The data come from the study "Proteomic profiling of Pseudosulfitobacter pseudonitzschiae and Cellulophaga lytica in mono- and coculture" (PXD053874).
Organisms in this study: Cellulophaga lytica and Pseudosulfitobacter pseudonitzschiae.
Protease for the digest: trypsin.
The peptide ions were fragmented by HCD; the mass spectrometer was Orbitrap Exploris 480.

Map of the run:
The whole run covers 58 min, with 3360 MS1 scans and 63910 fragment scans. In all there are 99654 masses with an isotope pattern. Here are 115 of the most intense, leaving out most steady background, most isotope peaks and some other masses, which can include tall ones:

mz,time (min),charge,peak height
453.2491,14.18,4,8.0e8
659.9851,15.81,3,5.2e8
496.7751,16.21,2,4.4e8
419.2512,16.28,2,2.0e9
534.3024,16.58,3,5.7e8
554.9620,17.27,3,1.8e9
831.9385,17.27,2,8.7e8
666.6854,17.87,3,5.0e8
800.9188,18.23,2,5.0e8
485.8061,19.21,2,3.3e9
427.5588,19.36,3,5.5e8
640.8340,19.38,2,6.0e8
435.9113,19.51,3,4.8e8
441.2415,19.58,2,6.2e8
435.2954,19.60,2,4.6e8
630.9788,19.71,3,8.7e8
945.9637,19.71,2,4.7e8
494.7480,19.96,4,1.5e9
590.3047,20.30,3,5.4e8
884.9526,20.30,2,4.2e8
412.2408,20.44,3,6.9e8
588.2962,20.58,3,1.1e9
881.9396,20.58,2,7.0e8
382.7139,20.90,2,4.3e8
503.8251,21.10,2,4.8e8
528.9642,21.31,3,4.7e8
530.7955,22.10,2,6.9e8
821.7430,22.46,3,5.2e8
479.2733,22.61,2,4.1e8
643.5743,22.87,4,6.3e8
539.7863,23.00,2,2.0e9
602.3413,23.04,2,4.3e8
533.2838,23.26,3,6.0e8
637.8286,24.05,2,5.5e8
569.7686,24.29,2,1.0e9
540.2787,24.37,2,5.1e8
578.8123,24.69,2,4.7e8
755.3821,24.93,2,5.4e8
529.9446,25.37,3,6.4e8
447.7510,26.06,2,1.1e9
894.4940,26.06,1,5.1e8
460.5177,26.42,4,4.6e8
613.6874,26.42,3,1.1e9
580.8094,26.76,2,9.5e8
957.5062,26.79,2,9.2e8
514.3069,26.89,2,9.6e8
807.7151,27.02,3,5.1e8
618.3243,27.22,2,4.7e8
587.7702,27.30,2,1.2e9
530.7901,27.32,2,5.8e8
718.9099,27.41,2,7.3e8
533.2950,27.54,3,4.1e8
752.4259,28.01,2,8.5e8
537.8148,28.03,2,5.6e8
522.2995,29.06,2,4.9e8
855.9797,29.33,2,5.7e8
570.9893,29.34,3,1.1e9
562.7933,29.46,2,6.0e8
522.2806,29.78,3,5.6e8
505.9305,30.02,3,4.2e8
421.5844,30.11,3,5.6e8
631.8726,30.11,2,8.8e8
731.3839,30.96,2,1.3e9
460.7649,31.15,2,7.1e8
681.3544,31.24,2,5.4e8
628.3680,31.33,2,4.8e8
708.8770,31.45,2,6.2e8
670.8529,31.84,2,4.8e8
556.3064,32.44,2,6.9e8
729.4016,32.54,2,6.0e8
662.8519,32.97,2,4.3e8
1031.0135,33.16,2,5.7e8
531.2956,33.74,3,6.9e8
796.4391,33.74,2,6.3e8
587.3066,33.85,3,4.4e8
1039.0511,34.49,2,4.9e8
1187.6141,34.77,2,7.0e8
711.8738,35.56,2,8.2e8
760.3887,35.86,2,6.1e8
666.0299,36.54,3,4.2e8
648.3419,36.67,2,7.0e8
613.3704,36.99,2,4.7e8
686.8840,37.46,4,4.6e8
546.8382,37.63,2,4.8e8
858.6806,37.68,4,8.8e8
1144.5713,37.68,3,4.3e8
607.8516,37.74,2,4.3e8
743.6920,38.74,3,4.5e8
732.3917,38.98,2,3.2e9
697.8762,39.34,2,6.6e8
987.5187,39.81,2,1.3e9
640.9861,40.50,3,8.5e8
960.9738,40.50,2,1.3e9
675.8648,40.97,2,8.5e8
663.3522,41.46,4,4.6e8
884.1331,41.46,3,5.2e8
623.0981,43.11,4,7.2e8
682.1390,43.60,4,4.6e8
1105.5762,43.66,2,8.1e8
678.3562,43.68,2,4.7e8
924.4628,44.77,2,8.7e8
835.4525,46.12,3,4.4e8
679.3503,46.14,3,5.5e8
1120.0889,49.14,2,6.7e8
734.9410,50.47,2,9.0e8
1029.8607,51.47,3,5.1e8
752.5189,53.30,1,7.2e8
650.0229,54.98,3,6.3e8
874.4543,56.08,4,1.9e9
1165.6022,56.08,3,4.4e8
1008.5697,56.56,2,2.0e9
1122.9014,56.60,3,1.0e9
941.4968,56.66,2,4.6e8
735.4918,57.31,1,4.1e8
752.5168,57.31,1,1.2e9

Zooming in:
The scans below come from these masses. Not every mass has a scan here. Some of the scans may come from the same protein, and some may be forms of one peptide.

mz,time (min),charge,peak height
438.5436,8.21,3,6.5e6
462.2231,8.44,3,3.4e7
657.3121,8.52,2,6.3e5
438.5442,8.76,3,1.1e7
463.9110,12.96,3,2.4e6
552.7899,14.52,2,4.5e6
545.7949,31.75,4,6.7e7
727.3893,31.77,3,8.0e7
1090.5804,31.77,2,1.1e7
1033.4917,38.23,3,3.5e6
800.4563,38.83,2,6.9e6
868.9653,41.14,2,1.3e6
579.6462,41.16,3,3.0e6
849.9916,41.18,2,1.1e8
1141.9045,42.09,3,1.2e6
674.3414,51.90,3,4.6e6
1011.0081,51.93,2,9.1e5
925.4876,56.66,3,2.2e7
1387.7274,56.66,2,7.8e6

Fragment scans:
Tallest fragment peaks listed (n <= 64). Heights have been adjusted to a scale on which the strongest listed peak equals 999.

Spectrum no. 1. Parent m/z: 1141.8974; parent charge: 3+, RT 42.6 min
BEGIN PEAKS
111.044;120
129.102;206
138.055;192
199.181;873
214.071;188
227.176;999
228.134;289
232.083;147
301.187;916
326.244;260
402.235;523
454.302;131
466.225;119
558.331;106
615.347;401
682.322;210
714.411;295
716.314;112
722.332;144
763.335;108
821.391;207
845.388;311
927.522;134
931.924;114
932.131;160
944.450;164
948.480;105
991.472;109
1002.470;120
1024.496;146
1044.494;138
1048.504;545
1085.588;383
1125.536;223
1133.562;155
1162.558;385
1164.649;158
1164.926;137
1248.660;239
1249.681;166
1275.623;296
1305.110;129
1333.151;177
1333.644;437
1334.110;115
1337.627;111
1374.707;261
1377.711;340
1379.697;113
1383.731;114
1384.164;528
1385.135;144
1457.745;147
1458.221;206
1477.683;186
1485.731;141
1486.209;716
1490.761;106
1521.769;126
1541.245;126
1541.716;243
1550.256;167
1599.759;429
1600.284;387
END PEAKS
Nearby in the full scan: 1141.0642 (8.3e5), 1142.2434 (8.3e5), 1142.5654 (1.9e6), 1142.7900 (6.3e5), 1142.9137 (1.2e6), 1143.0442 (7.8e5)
Shortlist:
1. IIVQGFTGSEGTFHAEQMIEYGTNVVGGVTPGK, 0.90
Fragment matches: y1-H2O+ 129.102 | a2+ 199.181 | b2+ 227.176 | y3+ 301.187 | b3+ 326.244 | y4+ 402.235 | b4+ 454.302 | y6+ 558.331 | y7+ 615.347 | y8+ 714.411 | y10+ 927.522 | y12+ 1085.588 | y13+ 1248.660 | y26++ 1333.151 | y26++ iso1 1333.644 | y14+ 1377.711 | y15+ 1490.761 | y30-NH3++ 1541.245

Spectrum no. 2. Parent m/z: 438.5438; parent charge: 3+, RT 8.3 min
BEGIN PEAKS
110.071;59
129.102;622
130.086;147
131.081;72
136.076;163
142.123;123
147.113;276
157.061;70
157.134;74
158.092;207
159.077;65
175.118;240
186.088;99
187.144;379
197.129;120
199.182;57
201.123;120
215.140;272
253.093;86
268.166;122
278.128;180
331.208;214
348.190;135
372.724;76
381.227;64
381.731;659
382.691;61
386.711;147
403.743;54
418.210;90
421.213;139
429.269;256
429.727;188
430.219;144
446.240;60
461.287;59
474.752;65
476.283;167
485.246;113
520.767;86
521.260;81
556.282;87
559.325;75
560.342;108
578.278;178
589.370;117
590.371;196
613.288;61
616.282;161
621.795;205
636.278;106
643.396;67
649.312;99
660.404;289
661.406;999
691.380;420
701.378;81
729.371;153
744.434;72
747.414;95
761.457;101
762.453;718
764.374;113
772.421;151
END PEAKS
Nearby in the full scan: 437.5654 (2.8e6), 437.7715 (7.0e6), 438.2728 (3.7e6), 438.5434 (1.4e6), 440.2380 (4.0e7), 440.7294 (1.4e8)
Shortlist:
1. ASDYIKDKDCR, 0.90
Fragment matches: a2+ 131.081 | immonium Y 136.076 | y1-NH3+ 158.092 | b2+ 159.077 | y1+ 175.118 | y2+ 278.128 | y6++ 382.691 | y8++ 520.767 | y9++ 578.278 | y10++ 621.795 | y5+ 636.278 | y6+ 764.374

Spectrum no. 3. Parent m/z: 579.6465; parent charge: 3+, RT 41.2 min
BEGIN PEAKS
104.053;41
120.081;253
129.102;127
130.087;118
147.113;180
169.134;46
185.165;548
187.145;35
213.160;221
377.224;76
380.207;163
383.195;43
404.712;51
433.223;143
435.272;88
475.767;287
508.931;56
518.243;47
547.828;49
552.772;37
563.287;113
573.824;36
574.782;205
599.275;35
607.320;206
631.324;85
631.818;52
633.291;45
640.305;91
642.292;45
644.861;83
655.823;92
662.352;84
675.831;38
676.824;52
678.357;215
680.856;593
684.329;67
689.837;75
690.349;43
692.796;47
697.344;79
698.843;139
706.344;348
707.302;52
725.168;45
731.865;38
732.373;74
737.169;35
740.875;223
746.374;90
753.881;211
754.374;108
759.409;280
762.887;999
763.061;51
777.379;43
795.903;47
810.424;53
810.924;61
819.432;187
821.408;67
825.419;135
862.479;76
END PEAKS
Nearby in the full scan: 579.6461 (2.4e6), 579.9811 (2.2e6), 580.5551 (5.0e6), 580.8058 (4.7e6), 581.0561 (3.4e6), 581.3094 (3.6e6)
Shortlist:
1. VIITITEGIPVADMVK with a calcium ion in place of two protons (+37.947 Da) (unlocalised), 0.90
Fragment matches: immonium M 104.053 | y1-H2O+ 129.102 | y1-NH3+ 130.087 | y1+ 147.113 | a2+ 185.165 | b2+ 213.160 | y3+ 377.224 | y7++ 380.207 | int PVAD 383.195 | y14+++ 508.931 | y5+ 563.287 | y11++ 599.275 | y12++ 655.823 | y6+ 662.352 | y13-H2O++ 697.344 | y13++ 706.344 | y14-H2O++ 753.881 | y14-NH3++ 754.374 | y7+ 759.409 | y14++ 762.887 | y15-H2O++ 810.424 | y15-NH3++ 810.924 | y15++ 819.432

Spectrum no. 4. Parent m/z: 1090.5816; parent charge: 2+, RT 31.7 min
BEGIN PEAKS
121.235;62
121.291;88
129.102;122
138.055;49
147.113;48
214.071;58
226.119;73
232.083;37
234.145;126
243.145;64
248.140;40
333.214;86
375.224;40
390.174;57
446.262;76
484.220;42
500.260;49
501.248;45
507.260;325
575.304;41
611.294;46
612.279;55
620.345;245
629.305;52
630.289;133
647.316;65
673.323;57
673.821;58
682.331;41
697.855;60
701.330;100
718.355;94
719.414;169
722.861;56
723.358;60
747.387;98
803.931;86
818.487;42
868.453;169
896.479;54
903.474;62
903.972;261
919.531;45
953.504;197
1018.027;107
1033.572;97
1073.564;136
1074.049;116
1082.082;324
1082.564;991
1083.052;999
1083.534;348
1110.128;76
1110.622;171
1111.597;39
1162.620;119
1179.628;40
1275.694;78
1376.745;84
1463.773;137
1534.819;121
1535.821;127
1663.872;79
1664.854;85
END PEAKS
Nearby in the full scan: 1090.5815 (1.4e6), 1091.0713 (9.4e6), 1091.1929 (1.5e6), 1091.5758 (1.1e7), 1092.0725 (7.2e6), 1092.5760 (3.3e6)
Shortlist:
1. GGQEHLGRPVFNTVLEAVEK, 0.90
Fragment matches: y1-H2O+ 129.102 | y1+ 147.113 | y3+ 375.224 | y4+ 446.262 | y5+ 575.304 | b17++ 903.474

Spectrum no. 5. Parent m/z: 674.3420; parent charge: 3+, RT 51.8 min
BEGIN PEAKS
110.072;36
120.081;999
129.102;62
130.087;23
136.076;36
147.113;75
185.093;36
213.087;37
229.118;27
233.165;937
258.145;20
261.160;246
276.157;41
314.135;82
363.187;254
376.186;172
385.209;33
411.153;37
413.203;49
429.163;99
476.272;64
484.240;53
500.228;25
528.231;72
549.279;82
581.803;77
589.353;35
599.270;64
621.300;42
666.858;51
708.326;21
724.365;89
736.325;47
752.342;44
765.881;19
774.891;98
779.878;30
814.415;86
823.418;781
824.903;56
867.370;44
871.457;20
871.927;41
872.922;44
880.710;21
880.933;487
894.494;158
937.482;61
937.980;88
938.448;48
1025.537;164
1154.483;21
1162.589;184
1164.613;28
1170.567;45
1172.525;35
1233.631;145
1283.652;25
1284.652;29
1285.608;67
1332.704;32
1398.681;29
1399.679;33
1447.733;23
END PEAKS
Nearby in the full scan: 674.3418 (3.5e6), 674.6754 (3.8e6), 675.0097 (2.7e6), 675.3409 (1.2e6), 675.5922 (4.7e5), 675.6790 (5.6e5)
Shortlist:
1. FLDPTDVAHMASFLISEK, 0.99
Fragment matches: immonium H 110.072 | immonium F 120.081 | y1-H2O+ 129.102 | y1-NH3+ 130.087 | y1+ 147.113 | int DP-CO 185.093 | int DP 213.087 | int LD 229.118 | a2+ 233.165 | y2-H2O+ 258.145 | b2+ 261.160 | y2+ 276.157 | int DPT 314.135 | y3+ 363.187 | b3+ 376.186 | int PTDV 413.203 | int DPTD 429.163 | y4+ 476.272 | int PTDVA 484.240 | y15+++ 549.279 | y10++ 581.803 | y5+ 589.353 | int PTDVAH 621.300 | y12++ 666.858 | y13++ 724.365 | y14-H2O++ 765.881 | y14++ 774.891 | y15-H2O++ 814.415 | y15++ 823.418 | y16-H2O++ 871.927 | y16++ 880.933 | y8+ 894.494 | y17++ 937.482 | y17++ iso1 937.980 | y9+ 1025.537 | y10+ 1162.589 | y11+ 1233.631 | b12+ 1285.608 | y12+ 1332.704 | y13+ 1447.733

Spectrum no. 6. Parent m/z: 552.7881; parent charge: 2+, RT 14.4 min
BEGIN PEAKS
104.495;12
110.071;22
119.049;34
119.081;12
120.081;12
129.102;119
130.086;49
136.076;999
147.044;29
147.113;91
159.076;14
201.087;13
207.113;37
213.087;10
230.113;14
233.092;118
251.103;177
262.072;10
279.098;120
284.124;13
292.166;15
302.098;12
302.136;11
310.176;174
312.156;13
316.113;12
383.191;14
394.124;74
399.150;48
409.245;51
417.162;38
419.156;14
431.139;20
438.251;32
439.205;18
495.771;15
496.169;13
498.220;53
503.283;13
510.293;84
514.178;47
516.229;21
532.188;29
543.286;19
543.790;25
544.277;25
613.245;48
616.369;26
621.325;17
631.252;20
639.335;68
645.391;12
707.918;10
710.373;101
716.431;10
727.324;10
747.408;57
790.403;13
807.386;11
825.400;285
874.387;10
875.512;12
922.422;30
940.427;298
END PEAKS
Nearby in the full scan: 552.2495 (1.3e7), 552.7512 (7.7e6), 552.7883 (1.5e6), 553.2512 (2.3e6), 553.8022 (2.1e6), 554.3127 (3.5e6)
Shortlist:
1. NDKMIENIK, 0.90
Fragment matches: y1-H2O+ 129.102 | y1-NH3+ 130.086 | y1+ 147.113 | y7++ 438.251 | y8++ 495.771 | y4+ 503.283 | parent-H2O++ 543.790 | parent-NH3++ 544.277 | y5+ 616.369 | y6+ 747.408 | y7+ 875.512

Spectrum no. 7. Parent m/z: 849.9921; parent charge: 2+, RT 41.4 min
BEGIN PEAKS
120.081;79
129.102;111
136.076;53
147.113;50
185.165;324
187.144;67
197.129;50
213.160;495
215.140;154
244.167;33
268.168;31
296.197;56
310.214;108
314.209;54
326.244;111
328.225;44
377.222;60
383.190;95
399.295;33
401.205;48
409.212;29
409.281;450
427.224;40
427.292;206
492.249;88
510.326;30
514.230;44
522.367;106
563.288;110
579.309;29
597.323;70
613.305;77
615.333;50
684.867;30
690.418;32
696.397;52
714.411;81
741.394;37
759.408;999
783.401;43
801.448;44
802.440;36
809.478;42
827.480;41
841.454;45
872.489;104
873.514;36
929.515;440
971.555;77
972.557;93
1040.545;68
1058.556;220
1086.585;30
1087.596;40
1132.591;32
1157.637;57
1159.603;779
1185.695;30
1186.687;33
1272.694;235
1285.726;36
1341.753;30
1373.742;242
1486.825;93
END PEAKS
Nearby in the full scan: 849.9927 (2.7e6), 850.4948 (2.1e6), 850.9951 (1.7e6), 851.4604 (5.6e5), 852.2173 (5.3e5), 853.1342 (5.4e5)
Relative to scan 3, the neutral mass is about 37.95 Da lighter. Recurring here: that scan's b2+, y1+, y3+, y5+ and y7+.
Shortlist:
1. VIITITEGIPVADMVK, 0.99
Fragment matches: y1-H2O+ 129.102 | y1+ 147.113 | a2+ 185.165 | int IT-CO 187.144 | int PV 197.129 | b2+ 213.160 | int IT 215.140 | int GIP 268.168 | int IPV 310.214 | b3+ 326.244 | int IIT 328.225 | y3+ 377.222 | int PVAD 383.190 | a4+ 399.295 | int ITEG 401.205 | b4-H2O+ 409.281 | b4+ 427.292 | y4+ 492.249 | int PVADM 514.230 | b5-H2O+ 522.367 | y5+ 563.288 | int PVADMV 613.305 | y7-H2O+ 741.394 | y7+ 759.408 | b8-H2O+ 809.478 | y8+ 872.489 | y9+ 929.515 | y10-H2O+ 1040.545 | y10+ 1058.556 | y11+ 1159.603 | y12+ 1272.694 | y13+ 1373.742 | y14+ 1486.825

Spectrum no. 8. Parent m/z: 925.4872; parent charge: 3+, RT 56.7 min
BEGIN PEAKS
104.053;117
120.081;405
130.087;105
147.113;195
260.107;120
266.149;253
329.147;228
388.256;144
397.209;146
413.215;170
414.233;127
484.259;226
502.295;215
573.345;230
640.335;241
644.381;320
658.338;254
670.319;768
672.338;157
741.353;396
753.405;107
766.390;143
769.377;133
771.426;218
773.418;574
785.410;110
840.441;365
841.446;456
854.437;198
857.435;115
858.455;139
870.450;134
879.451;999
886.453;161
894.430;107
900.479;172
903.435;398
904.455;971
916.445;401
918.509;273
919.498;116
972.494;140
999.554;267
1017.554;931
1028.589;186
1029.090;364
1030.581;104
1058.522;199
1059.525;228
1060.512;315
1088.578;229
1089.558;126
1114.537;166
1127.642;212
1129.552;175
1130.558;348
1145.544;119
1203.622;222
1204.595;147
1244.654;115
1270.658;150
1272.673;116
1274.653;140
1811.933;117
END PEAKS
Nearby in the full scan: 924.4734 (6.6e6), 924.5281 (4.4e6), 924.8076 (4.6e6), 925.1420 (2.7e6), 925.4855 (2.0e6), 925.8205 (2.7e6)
Shortlist:
1. VGADTTIIFVPPAFAADAIMEAANAGIK, 0.99
Fragment matches: immonium M 104.053 | immonium F 120.081 | y1-NH3+ 130.087 | y1+ 147.113 | int PPA 266.149 | int AADA 329.147 | y4+ 388.256 | int PPAFA 484.259 | y5+ 502.295 | y6+ 573.345 | b7-H2O+ 640.335 | y7+ 644.381 | b7+ 658.338 | b8-H2O+ 753.405 | b8+ 771.426 | y8+ 773.418 | y18-H2O++ 870.450 | y18++ 879.451 | y9-H2O+ 886.453 | b9-H2O+ 900.479 | y9+ 904.455 | b9+ 918.509 | parent-H2O+++ 919.498 | b10-H2O+ 999.554 | b10+ 1017.554 | y11+ 1088.578 | y12+ 1203.622 | y13+ 1274.653

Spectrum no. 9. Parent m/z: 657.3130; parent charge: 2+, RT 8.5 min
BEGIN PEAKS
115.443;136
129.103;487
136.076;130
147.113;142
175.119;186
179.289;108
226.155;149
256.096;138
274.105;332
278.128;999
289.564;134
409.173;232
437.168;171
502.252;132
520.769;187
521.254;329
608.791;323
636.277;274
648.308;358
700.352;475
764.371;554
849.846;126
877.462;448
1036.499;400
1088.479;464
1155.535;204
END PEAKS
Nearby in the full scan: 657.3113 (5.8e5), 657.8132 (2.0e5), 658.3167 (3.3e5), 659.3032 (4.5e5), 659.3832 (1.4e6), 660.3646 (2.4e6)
The same neutral mass as scan 2, at another charge and at about the same time. The peaks in common include scan 2's y1+, y2+, y5+, y6+ and y8++.
Shortlist:
1. ASDYIKDKDCR, 0.90
Fragment matches: immonium Y 136.076 | y1+ 175.119 | b3-H2O+ 256.096 | b3+ 274.105 | y2+ 278.128 | a4+ 409.173 | b4+ 437.168 | y8++ 520.769 | y4+ 521.254 | y5+ 636.277 | parent-H2O++ 648.308 | y6+ 764.371 | y7+ 877.462 | b9+ 1036.499 | y9+ 1155.535

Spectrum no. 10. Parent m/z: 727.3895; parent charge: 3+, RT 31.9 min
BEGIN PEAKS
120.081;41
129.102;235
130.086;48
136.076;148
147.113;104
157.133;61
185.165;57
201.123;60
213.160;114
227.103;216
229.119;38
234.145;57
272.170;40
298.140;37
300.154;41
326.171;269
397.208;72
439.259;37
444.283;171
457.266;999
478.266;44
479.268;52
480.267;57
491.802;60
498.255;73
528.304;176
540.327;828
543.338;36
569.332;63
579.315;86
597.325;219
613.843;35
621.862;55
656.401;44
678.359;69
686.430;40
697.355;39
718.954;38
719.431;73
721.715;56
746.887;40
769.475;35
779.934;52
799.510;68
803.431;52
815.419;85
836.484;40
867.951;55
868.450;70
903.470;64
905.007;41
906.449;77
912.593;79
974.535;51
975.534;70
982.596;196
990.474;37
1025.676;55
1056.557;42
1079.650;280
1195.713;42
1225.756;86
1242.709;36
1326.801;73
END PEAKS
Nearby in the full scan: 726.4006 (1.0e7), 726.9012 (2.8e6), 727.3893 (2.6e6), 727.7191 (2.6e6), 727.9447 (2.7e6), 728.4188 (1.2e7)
Shortlist:
1. GGQEHLGRPVFNTVLEAVEK, 0.90
Fragment matches: immonium F 120.081 | y1-H2O+ 129.102 | y1-NH3+ 130.086 | y1+ 147.113 | b13++ 697.355 | parent-NH3+++ 721.715 | b14++ 746.887 | y14++ 779.934 | b15++ 803.431 | y15++ 836.484 | b16++ 867.951 | b16++ iso1 868.450 | b17++ 903.470 | y16++ 905.007

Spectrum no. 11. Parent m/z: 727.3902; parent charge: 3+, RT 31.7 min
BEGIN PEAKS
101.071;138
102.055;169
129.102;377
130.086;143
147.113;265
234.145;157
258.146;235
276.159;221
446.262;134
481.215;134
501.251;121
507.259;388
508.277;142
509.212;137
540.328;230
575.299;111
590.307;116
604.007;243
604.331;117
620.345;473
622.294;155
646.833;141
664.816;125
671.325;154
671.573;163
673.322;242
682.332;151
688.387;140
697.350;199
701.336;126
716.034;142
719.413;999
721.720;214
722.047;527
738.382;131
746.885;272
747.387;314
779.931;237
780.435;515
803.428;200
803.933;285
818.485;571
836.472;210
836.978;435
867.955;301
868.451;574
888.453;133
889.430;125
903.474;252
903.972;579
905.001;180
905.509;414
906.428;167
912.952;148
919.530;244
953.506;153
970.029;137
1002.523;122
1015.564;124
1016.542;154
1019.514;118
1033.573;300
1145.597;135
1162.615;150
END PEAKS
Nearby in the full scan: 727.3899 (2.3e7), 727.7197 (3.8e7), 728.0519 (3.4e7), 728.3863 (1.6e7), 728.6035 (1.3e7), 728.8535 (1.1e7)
Same neutral mass as scan 4, at another charge and at about the same time. The peaks in common include scan 4's b17++, y1+, y4+ and y5+.
Shortlist:
1. GGQEHLGRPVFNTVLEAVEK, 0.99
Fragment matches: immonium Q 101.071 | immonium E 102.055 | y1-H2O+ 129.102 | y1-NH3+ 130.086 | y1+ 147.113 | y2-H2O+ 258.146 | y2+ 276.159 | y4+ 446.262 | a5+ 481.215 | b10-H2O++ 507.259 | b5+ 509.212 | y5+ 575.299 | b6+ 622.294 | b12++ 646.833 | y6+ 688.387 | b13++ 697.350 | parent-NH3+++ 721.720 | b14-NH3++ 738.382 | b14++ 746.885 | b14++ iso1 747.387 | y14++ 779.931 | b15++ 803.428 | b15++ iso1 803.933 | y15++ 836.472 | b16++ 867.955 | b16++ iso1 868.451 | b17++ 903.474 | y16++ 905.001 | y18++ 1033.573

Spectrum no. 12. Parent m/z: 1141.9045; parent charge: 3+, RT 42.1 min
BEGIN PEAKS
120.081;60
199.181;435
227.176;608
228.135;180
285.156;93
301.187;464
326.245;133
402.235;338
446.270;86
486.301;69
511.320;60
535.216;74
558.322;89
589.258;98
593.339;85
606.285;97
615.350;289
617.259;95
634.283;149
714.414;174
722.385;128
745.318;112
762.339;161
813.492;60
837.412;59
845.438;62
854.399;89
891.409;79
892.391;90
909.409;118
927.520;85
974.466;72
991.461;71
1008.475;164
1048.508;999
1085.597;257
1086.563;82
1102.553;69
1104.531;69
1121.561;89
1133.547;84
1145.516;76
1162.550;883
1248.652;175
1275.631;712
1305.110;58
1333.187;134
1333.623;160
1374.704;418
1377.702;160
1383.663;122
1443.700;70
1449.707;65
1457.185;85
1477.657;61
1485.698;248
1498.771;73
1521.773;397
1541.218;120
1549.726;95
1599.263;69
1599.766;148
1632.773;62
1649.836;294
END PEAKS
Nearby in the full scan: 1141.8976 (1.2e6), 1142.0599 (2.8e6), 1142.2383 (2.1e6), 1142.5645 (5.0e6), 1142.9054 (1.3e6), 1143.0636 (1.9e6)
Same precursor as scan 1 and at about the same time. Recurring here: scan 1's y4+, y6+, y7+, y8+, y10+, y12+, y13+ and y14+.
Shortlist:
1. IIVQGFTGSEGTFHAEQMIEYGTNVVGGVTPGK, 0.90
Fragment matches: immonium F 120.081 | a2+ 199.181 | b2+ 227.176 | int VQG 285.156 | y3+ 301.187 | b3+ 326.245 | y4+ 402.235 | b5+ 511.320 | y6+ 558.322 | y7+ 615.350 | y8+ 714.414 | y9+ 813.492 | y10+ 927.520 | y12+ 1085.597 | y13+ 1248.652 | y14+ 1377.702 | y27++ 1383.663 | y28++ 1457.185 | y29++ 1485.698 | y30-NH3++ 1541.218 | y30++ 1549.726 | y31++ 1599.263 | y31++ iso1 1599.766
Likely co-fragmented peptide: FDTNGVQFVINPNDEFGLTR, 2+, precursor 1142.06. Ions: y4+ 446.270 | b5+ 535.216 | y5+ 593.339 | b6+ 634.283 | y6+ 722.385 | b7+ 762.339 | y7+ 837.412 | b8+ 909.409 | b9+ 1008.475 | y9+ 1048.508 | b10+ 1121.561 | y10+ 1162.550 | y11+ 1275.631 | y12+ 1374.704 | y13+ 1521.773 | y14+ 1649.836

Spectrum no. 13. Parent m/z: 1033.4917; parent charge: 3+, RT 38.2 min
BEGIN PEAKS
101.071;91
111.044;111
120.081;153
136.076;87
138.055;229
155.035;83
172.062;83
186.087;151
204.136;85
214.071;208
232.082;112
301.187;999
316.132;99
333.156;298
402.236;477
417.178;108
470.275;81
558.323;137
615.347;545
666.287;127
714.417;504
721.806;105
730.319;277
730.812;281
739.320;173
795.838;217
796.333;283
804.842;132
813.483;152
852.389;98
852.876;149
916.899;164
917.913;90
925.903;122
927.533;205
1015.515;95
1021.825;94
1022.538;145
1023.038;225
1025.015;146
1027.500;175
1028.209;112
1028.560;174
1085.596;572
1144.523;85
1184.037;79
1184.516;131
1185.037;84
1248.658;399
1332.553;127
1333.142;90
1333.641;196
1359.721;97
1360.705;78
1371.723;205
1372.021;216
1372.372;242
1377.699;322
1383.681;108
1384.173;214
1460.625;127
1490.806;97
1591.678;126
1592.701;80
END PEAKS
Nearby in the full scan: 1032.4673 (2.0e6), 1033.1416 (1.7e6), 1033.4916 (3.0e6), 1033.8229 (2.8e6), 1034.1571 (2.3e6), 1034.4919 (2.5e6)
Compared with scan 1, the neutral mass is about 325.22 Da lighter. Recurring here: scan 1's y6+, y7+, y8+, y10+, y12+, y13+, y14+ and y26++.
Shortlist:
1. QGFTGSEGTFHAEQMIEYGTNVVGGVTPGK, 0.99
Fragment matches: a1+ 101.071 | immonium F 120.081 | immonium Y 136.076 | b2+ 186.087 | y2+ 204.136 | y3+ 301.187 | b3-NH3+ 316.132 | b3+ 333.156 | y4+ 402.236 | b4-NH3+ 417.178 | y6+ 558.323 | y7+ 615.347 | b13-H2O++ 666.287 | y8+ 714.417 | b14-H2O++ 730.319 | b14-NH3++ 730.812 | b14++ 739.320 | b15-H2O++ 795.838 | b15-NH3++ 796.333 | b15++ 804.842 | y9+ 813.483 | b16-H2O++ 852.389 | b16-NH3++ 852.876 | b17-H2O++ 916.899 | b17++ 925.903 | y10+ 927.533 | parent-H2O+++ 1027.500 | y12+ 1085.596 | b22-H2O++ 1184.037 | b22-NH3++ 1184.516 | y13+ 1248.658 | b13-NH3+ 1332.553 | y26++ 1333.142 | y26++ iso1 1333.641 | y14+ 1377.699 | b14-NH3+ 1460.625

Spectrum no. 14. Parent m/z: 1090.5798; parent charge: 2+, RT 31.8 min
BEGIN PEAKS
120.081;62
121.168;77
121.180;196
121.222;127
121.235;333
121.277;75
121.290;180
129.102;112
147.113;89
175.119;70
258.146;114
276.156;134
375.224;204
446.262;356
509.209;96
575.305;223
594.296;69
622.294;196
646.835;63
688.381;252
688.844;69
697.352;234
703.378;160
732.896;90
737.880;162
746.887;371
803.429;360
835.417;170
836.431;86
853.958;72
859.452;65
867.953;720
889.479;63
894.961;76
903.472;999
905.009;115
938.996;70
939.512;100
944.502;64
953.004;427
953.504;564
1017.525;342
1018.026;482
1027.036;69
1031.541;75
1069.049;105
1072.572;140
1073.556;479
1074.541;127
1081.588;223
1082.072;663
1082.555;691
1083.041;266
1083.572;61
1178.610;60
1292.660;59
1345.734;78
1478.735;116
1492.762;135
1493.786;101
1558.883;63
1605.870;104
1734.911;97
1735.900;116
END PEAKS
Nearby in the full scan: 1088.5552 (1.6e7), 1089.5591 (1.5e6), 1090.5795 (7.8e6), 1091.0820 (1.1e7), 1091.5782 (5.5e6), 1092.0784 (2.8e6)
Same neutral mass as scan 10, in a different charge state and at about the same time. Recurring here: that scan's b13++, b14++, b15++, b16++, b17++, y1+ and y16++.
Shortlist:
1. GGQEHLGRPVFNTVLEAVEK, 0.99
Fragment matches: immonium F 120.081 | y1-H2O+ 129.102 | y1+ 147.113 | y2-H2O+ 258.146 | y2+ 276.156 | y3+ 375.224 | y4+ 446.262 | b5+ 509.209 | y5+ 575.305 | b6+ 622.294 | b12++ 646.835 | y6+ 688.381 | b13-NH3++ 688.844 | b13++ 697.352 | b14-H2O++ 737.880 | b14++ 746.887 | b15++ 803.429 | b8+ 835.417 | b16++ 867.953 | b17-NH3++ 894.961 | b17++ 903.472 | y16++ 905.009 | b18-NH3++ 944.502 | b18++ 953.004 | b18++ iso1 953.504 | b19++ 1017.525 | b19++ iso1 1018.026 | b10+ 1031.541 | parent-H2O++ 1081.588 | parent-NH3++ 1082.072 | b11+ 1178.610 | b12+ 1292.660 | y12+ 1345.734 | b14+ 1492.762 | y14+ 1558.883 | b15+ 1605.870 | b16+ 1734.911 | b16+ iso1 1735.900

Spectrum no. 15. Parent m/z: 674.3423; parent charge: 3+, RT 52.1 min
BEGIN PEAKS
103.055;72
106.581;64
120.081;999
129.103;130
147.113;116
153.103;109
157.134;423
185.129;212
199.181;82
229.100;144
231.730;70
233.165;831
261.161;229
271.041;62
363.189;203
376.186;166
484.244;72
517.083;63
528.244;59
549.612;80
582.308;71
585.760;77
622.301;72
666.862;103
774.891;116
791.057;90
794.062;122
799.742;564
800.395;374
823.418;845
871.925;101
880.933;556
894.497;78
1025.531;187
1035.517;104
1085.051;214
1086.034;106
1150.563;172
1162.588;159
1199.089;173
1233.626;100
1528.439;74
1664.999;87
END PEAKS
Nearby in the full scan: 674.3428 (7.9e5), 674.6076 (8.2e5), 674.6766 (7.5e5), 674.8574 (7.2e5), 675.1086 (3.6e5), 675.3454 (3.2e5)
Same precursor as scan 5 and at about the same time. The peaks in common include that scan's y8+, y9+, y10+, y11+, y12++, y14++, y15++ and y16++.
Shortlist:
1. FLDPTDVAHMASFLISEK, 0.99
Fragment matches: immonium F 120.081 | y1-H2O+ 129.103 | y1+ 147.113 | a2+ 233.165 | b2+ 261.161 | y3+ 363.189 | b3+ 376.186 | int PTDVA 484.244 | y12++ 666.862 | y14++ 774.891 | y15++ 823.418 | y16-H2O++ 871.925 | y16++ 880.933 | y8+ 894.497 | y9+ 1025.531 | y10+ 1162.588 | y11+ 1233.626

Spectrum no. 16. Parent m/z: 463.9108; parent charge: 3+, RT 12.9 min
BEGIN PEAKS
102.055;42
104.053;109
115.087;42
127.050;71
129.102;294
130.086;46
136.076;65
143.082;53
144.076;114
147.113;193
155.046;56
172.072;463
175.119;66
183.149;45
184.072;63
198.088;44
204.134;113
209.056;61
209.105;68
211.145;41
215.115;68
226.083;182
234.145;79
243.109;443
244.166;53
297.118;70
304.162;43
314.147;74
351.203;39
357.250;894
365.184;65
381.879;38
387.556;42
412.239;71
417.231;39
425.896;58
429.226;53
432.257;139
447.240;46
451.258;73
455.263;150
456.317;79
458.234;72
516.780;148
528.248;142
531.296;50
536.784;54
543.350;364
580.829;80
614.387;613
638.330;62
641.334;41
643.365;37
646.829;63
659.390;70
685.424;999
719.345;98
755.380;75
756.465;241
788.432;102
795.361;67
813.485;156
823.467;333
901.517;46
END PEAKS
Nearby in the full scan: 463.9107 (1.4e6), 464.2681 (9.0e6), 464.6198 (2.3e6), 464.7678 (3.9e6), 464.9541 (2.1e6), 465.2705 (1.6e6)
Compared with scan 6, the neutral mass is about 285.15 Da heavier. Shifted by that mass, divided by the ion's charge: that scan's y1+ to 432.257 (y3+ here), y4+ to 788.432 (y6+ here), y5+ to 901.517 (y7+ here), y7++ to 580.829 (y9++ here), y8++ to 638.330 (y10++ here).
Shortlist:
1. NDKMIENIKER, 0.90
Fragment matches: immonium E 102.055 | immonium M 104.053 | y1+ 175.119 | y2+ 304.162 | y9+++ 387.556 | y10+++ 425.896 | y3+ 432.257 | y7++ 451.258 | parent-NH3+++ 458.234 | y8++ 516.780 | y9++ 580.829 | y10++ 638.330 | y5+ 659.390 | y6+ 788.432 | y7+ 901.517
Likely co-fragmented peptide: NGAAASVPLK, 2+, precursor 464.27. Ions: y1+ 147.113 | b2+ 172.072 | b3+ 243.109 | b4+ 314.147 | y3+ 357.250 | y4+ 456.317 | y5+ 543.350 | y6+ 614.387 | y7+ 685.424 | y8+ 756.465 | y9+ 813.485

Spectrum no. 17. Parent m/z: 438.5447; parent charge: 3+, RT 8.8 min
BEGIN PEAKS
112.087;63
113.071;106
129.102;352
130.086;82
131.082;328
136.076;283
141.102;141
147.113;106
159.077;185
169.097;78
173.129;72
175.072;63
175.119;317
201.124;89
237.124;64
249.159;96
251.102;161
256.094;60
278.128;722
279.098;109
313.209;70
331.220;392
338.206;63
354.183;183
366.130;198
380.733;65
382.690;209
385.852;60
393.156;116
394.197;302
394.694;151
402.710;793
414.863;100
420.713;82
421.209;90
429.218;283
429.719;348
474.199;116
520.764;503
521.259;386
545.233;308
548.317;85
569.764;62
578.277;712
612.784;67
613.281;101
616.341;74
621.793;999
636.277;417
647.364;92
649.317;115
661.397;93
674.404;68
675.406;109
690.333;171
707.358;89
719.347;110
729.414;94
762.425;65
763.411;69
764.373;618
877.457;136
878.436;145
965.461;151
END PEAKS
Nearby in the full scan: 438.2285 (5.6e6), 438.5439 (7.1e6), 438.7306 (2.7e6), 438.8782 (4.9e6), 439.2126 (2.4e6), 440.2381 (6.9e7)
Same neutral mass as scan 9, in a different charge state and at about the same time. Shared peaks include scan 9's y1+, y2+, y5+, y6+, y7+ and y8++.
Shortlist:
1. ASDYIKDKDCR, 0.90
Fragment matches: immonium R-NH3 112.087 | a2+ 131.082 | immonium Y 136.076 | b2+ 159.077 | y1+ 175.119 | int DY-CO 251.102 | b3-H2O+ 256.094 | y2+ 278.128 | int DY 279.098 | int SDY 366.130 | y6++ 382.690 | y9+++ 385.852 | y3+ 393.156 | y10+++ 414.863 | y8++ 520.764 | y9-NH3++ 569.764 | y9++ 578.277 | y10-H2O++ 612.784 | y10-NH3++ 613.281 | y10++ 621.793 | y5+ 636.277 | y6+ 764.373 | y7+ 877.457

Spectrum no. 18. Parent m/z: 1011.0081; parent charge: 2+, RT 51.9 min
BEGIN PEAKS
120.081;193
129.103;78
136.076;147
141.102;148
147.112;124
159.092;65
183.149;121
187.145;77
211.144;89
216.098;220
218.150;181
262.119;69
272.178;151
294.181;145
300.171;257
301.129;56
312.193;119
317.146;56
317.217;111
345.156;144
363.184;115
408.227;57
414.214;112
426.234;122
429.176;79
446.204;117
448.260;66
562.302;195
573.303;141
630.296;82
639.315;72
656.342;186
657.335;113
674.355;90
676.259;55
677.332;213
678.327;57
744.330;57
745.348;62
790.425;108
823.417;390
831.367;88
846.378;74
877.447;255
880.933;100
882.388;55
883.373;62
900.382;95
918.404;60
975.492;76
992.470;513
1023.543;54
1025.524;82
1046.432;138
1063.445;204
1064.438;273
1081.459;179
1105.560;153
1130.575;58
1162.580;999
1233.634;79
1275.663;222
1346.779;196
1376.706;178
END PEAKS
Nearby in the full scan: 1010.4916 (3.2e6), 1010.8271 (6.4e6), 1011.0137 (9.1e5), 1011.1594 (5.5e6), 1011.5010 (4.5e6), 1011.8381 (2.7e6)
The same neutral mass as scan 5, at another charge and at about the same time. Recurring here: scan 5's y1+, y3+, y9+, y10+, y11+, y15++ and y16++.
Shortlist:
1. FLDPTDVAHMASFLISEK, 0.90
Fragment matches: immonium F 120.081 | y1-H2O+ 129.103 | y1+ 147.112 | y3+ 363.184 | y15++ 823.417 | y16++ 880.933 | y9+ 1025.524 | y10+ 1162.580 | y11+ 1233.634
Likely co-fragmented peptide: IWNTDNSSYPITNFTIGIDSIDNMVAK, 3+, precursor 1010.49. Ions: y2+ 218.150 | b2+ 300.171 | y3+ 317.217 | b3+ 414.214 | y4+ 448.260 | y5+ 562.302 | b6+ 744.330 | y8+ 877.447 | y9+ 992.470 | b9+ 1081.459 | y12+ 1275.663 | y13+ 1376.706

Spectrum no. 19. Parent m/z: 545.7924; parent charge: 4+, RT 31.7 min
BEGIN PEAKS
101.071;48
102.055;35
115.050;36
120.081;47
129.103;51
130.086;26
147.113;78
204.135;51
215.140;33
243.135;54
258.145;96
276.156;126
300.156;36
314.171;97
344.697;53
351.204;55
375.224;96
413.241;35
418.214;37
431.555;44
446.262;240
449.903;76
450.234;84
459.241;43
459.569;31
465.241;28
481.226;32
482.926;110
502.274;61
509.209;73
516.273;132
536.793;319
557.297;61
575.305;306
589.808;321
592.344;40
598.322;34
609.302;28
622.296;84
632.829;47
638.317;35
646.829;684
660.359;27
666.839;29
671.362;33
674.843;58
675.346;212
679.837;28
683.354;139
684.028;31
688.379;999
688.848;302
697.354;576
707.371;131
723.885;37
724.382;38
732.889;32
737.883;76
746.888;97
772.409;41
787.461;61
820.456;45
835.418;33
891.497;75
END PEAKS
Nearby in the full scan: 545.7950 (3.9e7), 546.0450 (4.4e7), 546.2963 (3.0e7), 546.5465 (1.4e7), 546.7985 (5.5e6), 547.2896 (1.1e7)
The same neutral mass as scan 14, in a different charge state and at about the same time. Recurring here: scan 14's b12++, b13++, b14++, y1+, y2+, y3+, y4+ and y5+.
Shortlist:
1. GGQEHLGRPVFNTVLEAVEK, 0.99
Fragment matches: immonium Q 101.071 | immonium E 102.055 | b2+ 115.050 | immonium F 120.081 | y1-H2O+ 129.103 | y1-NH3+ 130.086 | y1+ 147.113 | int LE-CO 215.140 | int LE 243.135 | y2-H2O+ 258.145 | y2+ 276.156 | int EAV 300.156 | int LEA 314.171 | y6++ 344.697 | y3+ 375.224 | int VLEA 413.241 | b8++ 418.214 | b12+++ 431.555 | y4+ 446.262 | b13+++ 465.241 | b5+ 509.209 | b10++ 516.273 | y5-H2O+ 557.297 | y5+ 575.305 | b11++ 589.808 | b6+ 622.296 | b12-NH3++ 638.317 | b12++ 646.829 | y6-NH3+ 671.362 | b13++ 697.354 | b14-H2O++ 737.883 | b14++ 746.888 | y7+ 787.461 | b8+ 835.418

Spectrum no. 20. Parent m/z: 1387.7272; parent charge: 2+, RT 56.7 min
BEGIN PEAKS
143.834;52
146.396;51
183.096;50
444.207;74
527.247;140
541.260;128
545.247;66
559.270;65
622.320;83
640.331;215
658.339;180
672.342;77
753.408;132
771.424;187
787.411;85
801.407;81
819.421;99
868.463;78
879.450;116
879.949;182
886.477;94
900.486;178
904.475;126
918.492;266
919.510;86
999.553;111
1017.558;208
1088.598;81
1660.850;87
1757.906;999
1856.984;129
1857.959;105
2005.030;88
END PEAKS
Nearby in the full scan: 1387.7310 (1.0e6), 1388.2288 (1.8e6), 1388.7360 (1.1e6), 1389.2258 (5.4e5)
The same neutral mass as scan 8, at another charge and at about the same time. The peaks in common include scan 8's b7+, b8+, b9+, b10+ and y18++.
Shortlist:
1. VGADTTIIFVPPAFAADAIMEAANAGIK, 0.90
Fragment matches: b5+ 444.207 | b6-H2O+ 527.247 | b6+ 545.247 | b7-H2O+ 640.331 | b7+ 658.339 | b8-H2O+ 753.408 | b8+ 771.424 | y18++ 879.450 | y18++ iso1 879.949 | b9-H2O+ 900.486 | b9+ 918.492 | b10-H2O+ 999.553 | b10+ 1017.558 | y17+ 1660.850 | b18+ 1757.906 | y19+ 1856.984

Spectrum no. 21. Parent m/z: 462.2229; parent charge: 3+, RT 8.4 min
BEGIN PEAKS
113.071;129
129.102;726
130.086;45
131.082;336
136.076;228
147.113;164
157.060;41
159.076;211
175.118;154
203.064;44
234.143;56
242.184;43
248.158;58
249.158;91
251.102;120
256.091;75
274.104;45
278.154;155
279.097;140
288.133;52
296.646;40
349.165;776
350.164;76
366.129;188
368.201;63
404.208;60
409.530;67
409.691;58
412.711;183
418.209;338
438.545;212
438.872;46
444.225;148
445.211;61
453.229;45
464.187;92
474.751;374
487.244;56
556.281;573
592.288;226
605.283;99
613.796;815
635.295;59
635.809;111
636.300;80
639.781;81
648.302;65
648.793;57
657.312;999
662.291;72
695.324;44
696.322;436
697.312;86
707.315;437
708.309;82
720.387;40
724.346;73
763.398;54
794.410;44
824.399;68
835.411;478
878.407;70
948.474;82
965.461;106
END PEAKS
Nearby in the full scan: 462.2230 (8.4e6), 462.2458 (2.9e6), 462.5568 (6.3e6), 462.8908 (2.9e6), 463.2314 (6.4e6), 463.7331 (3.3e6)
Compared with scan 17, the neutral mass is about 71.03 Da heavier. The peaks in common include that scan's b2+ and y1+. Shifted by that mass, divided by the ion's charge: that scan's y2+ to 349.165, y3+ to 464.187, y5+ to 707.315, y6+ to 835.411, y6++ to 418.209.
Shortlist:
1. ASDYIKDKDC[+71.0371]R, 0.90
Fragment matches: a2+ 131.082 | immonium Y 136.076 | b2+ 159.076 | y1+ 175.118 | int SD 203.064 | int IK 242.184 | int DY-CO 251.102 | b3-H2O+ 256.091 | b3+ 274.104 | int DY 279.097 | y4-NH3++ 288.133 | y4++ 296.646 | y2+ 349.165 | int SDY 366.129 | y9+++ 409.530 | y6-NH3++ 409.691 | y6++ 418.209 | y10+++ 438.545 | y3+ 464.187 | y7++ 474.751 | y8++ 556.281 | y4+ 592.288 | y9-NH3++ 605.283 | y9++ 613.796 | y10-H2O++ 648.302 | y10-NH3++ 648.793 | y10++ 657.312 | y5+ 707.315 | y6+ 835.411

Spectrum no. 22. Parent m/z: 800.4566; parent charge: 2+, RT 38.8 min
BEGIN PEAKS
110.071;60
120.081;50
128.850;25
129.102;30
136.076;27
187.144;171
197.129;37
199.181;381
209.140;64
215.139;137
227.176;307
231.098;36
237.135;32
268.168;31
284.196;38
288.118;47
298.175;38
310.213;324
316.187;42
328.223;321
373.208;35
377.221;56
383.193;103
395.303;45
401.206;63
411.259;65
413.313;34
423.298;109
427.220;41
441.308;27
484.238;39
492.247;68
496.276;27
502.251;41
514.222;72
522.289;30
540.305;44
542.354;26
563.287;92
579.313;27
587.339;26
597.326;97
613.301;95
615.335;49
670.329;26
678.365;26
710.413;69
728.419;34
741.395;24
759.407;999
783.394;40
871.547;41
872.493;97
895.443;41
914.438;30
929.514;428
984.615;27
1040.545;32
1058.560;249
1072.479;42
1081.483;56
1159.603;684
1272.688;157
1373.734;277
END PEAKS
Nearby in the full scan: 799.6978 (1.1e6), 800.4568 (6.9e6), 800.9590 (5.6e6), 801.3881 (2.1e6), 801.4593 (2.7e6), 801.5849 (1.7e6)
Relative to scan 7, the neutral mass is about 99.07 Da lighter. Shared peaks include scan 7's y5+, y7+, y8+, y9+, y10+, y11+, y12+ and y13+. Moved by the same mass: scan 7's b3+ to 227.176 (b2+ here), b4+ to 328.223 (b3+ here).
Shortlist:
1. IITITEGIPVADMVK, 0.99
Fragment matches: y1-H2O+ 129.102 | int IT-CO 187.144 | int PV 197.129 | a2+ 199.181 | int IT 215.139 | b2+ 227.176 | int TE 231.098 | int GIP 268.168 | int TEG 288.118 | int TIT-H2O 298.175 | b3-H2O+ 310.213 | int TIT 316.187 | b3+ 328.223 | y3+ 377.221 | int PVAD 383.193 | int ITEG 401.206 | a4+ 413.313 | b4-H2O+ 423.298 | b4+ 441.308 | y4+ 492.247 | b5+ 542.354 | y5+ 563.287 | int PVADMV 613.301 | y13-H2O++ 678.365 | b7-H2O+ 710.413 | b7+ 728.419 | y7-H2O+ 741.395 | y7+ 759.407 | y8+ 872.493 | y9+ 929.514 | y10-H2O+ 1040.545 | y10+ 1058.560 | y11+ 1159.603 | y12+ 1272.688 | y13+ 1373.734

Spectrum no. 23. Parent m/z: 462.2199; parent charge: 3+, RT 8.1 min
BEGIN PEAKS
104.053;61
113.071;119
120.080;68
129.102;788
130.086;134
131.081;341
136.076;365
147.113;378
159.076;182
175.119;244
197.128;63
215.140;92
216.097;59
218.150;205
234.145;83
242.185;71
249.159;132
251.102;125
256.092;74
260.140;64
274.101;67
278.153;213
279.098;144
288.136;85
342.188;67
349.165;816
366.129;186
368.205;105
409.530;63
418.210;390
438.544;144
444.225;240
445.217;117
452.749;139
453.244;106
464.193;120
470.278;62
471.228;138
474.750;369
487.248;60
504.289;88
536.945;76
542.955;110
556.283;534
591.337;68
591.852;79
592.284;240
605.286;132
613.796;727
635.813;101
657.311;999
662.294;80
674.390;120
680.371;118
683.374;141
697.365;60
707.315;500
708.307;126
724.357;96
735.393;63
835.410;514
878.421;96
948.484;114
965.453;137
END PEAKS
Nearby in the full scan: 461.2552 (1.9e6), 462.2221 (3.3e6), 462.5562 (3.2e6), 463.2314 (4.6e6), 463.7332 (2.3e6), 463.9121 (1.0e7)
The same precursor as scan 21 and at about the same time. Recurring here: that scan's y6+, y6++, y7++, y8++, y9++, y9+++, y10++ and y10+++.
Shortlist:
1. ASDYIKDKDC[+71.0371]R, 0.90
Fragment matches: a2+ 131.081 | immonium Y 136.076 | b2+ 159.076 | y1+ 175.119 | int IK 242.185 | int DY-CO 251.102 | b3-H2O+ 256.092 | b3+ 274.101 | int DY 279.098 | y4-NH3++ 288.136 | y2+ 349.165 | int SDY 366.129 | y9+++ 409.530 | y6++ 418.210 | y10+++ 438.544 | y3+ 464.193 | y7++ 474.750 | int KDKD 487.248 | y8++ 556.283 | y4+ 592.284 | y9-NH3++ 605.286 | y9++ 613.796 | y10++ 657.311 | y5+ 707.315 | y6+ 835.410

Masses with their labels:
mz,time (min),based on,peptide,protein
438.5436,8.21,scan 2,ASDYIKDKDCR,sucD
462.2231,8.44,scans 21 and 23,ASDYIKDKDC[+71.0371]R,sucD
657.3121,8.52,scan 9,ASDYIKDKDCR,sucD
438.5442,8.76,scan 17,ASDYIKDKDCR,sucD
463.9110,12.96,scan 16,NDKMIENIKER,Short-chain dehydrogenase/reductase SDR (F0REH0)
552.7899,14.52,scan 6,NDKMIENIK,Short-chain dehydrogenase/reductase SDR (F0REH0)
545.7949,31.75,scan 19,GGQEHLGRPVFNTVLEAVEK,sucD
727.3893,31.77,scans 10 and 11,GGQEHLGRPVFNTVLEAVEK,sucD
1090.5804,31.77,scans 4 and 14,GGQEHLGRPVFNTVLEAVEK,sucD
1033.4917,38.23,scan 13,QGFTGSEGTFHAEQMIEYGTNVVGGVTPGK,sucD
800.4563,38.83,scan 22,IITITEGIPVADMVK,sucD
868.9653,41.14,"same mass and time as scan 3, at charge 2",VIITITEGIPVADMVK with a calcium ion in place of two protons (+37.947 Da) (unlocalised),sucD
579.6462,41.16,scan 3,VIITITEGIPVADMVK with a calcium ion in place of two protons (+37.947 Da) (unlocalised),sucD
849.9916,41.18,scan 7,VIITITEGIPVADMVK,sucD
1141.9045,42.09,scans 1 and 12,IIVQGFTGSEGTFHAEQMIEYGTNVVGGVTPGK,sucD
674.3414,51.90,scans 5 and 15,FLDPTDVAHMASFLISEK,Short-chain dehydrogenase/reductase SDR (F0REH0)
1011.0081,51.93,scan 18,FLDPTDVAHMASFLISEK,Short-chain dehydrogenase/reductase SDR (F0REH0)
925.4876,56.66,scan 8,VGADTTIIFVPPAFAADAIMEAANAGIK,sucD
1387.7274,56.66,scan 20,VGADTTIIFVPPAFAADAIMEAANAGIK,sucD

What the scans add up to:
- Scans 1, 2, 3, 4, 7, 8, 9, 10, 11, 12, 13, 14, 17, 19, 20, 21, 22 and 23: 7 peptides of Succinate--CoA ligase [ADP-forming] subunit alpha (sucD, F0RCP9). These scans cover residues 11-118 of its 290 residues.
- Scans 5, 6, 15, 16 and 18: 3 peptides of Short-chain dehydrogenase/reductase SDR (Celly_3168, F0REH0). These scans cover residues 174-184 and 190-207 of its 227 residues.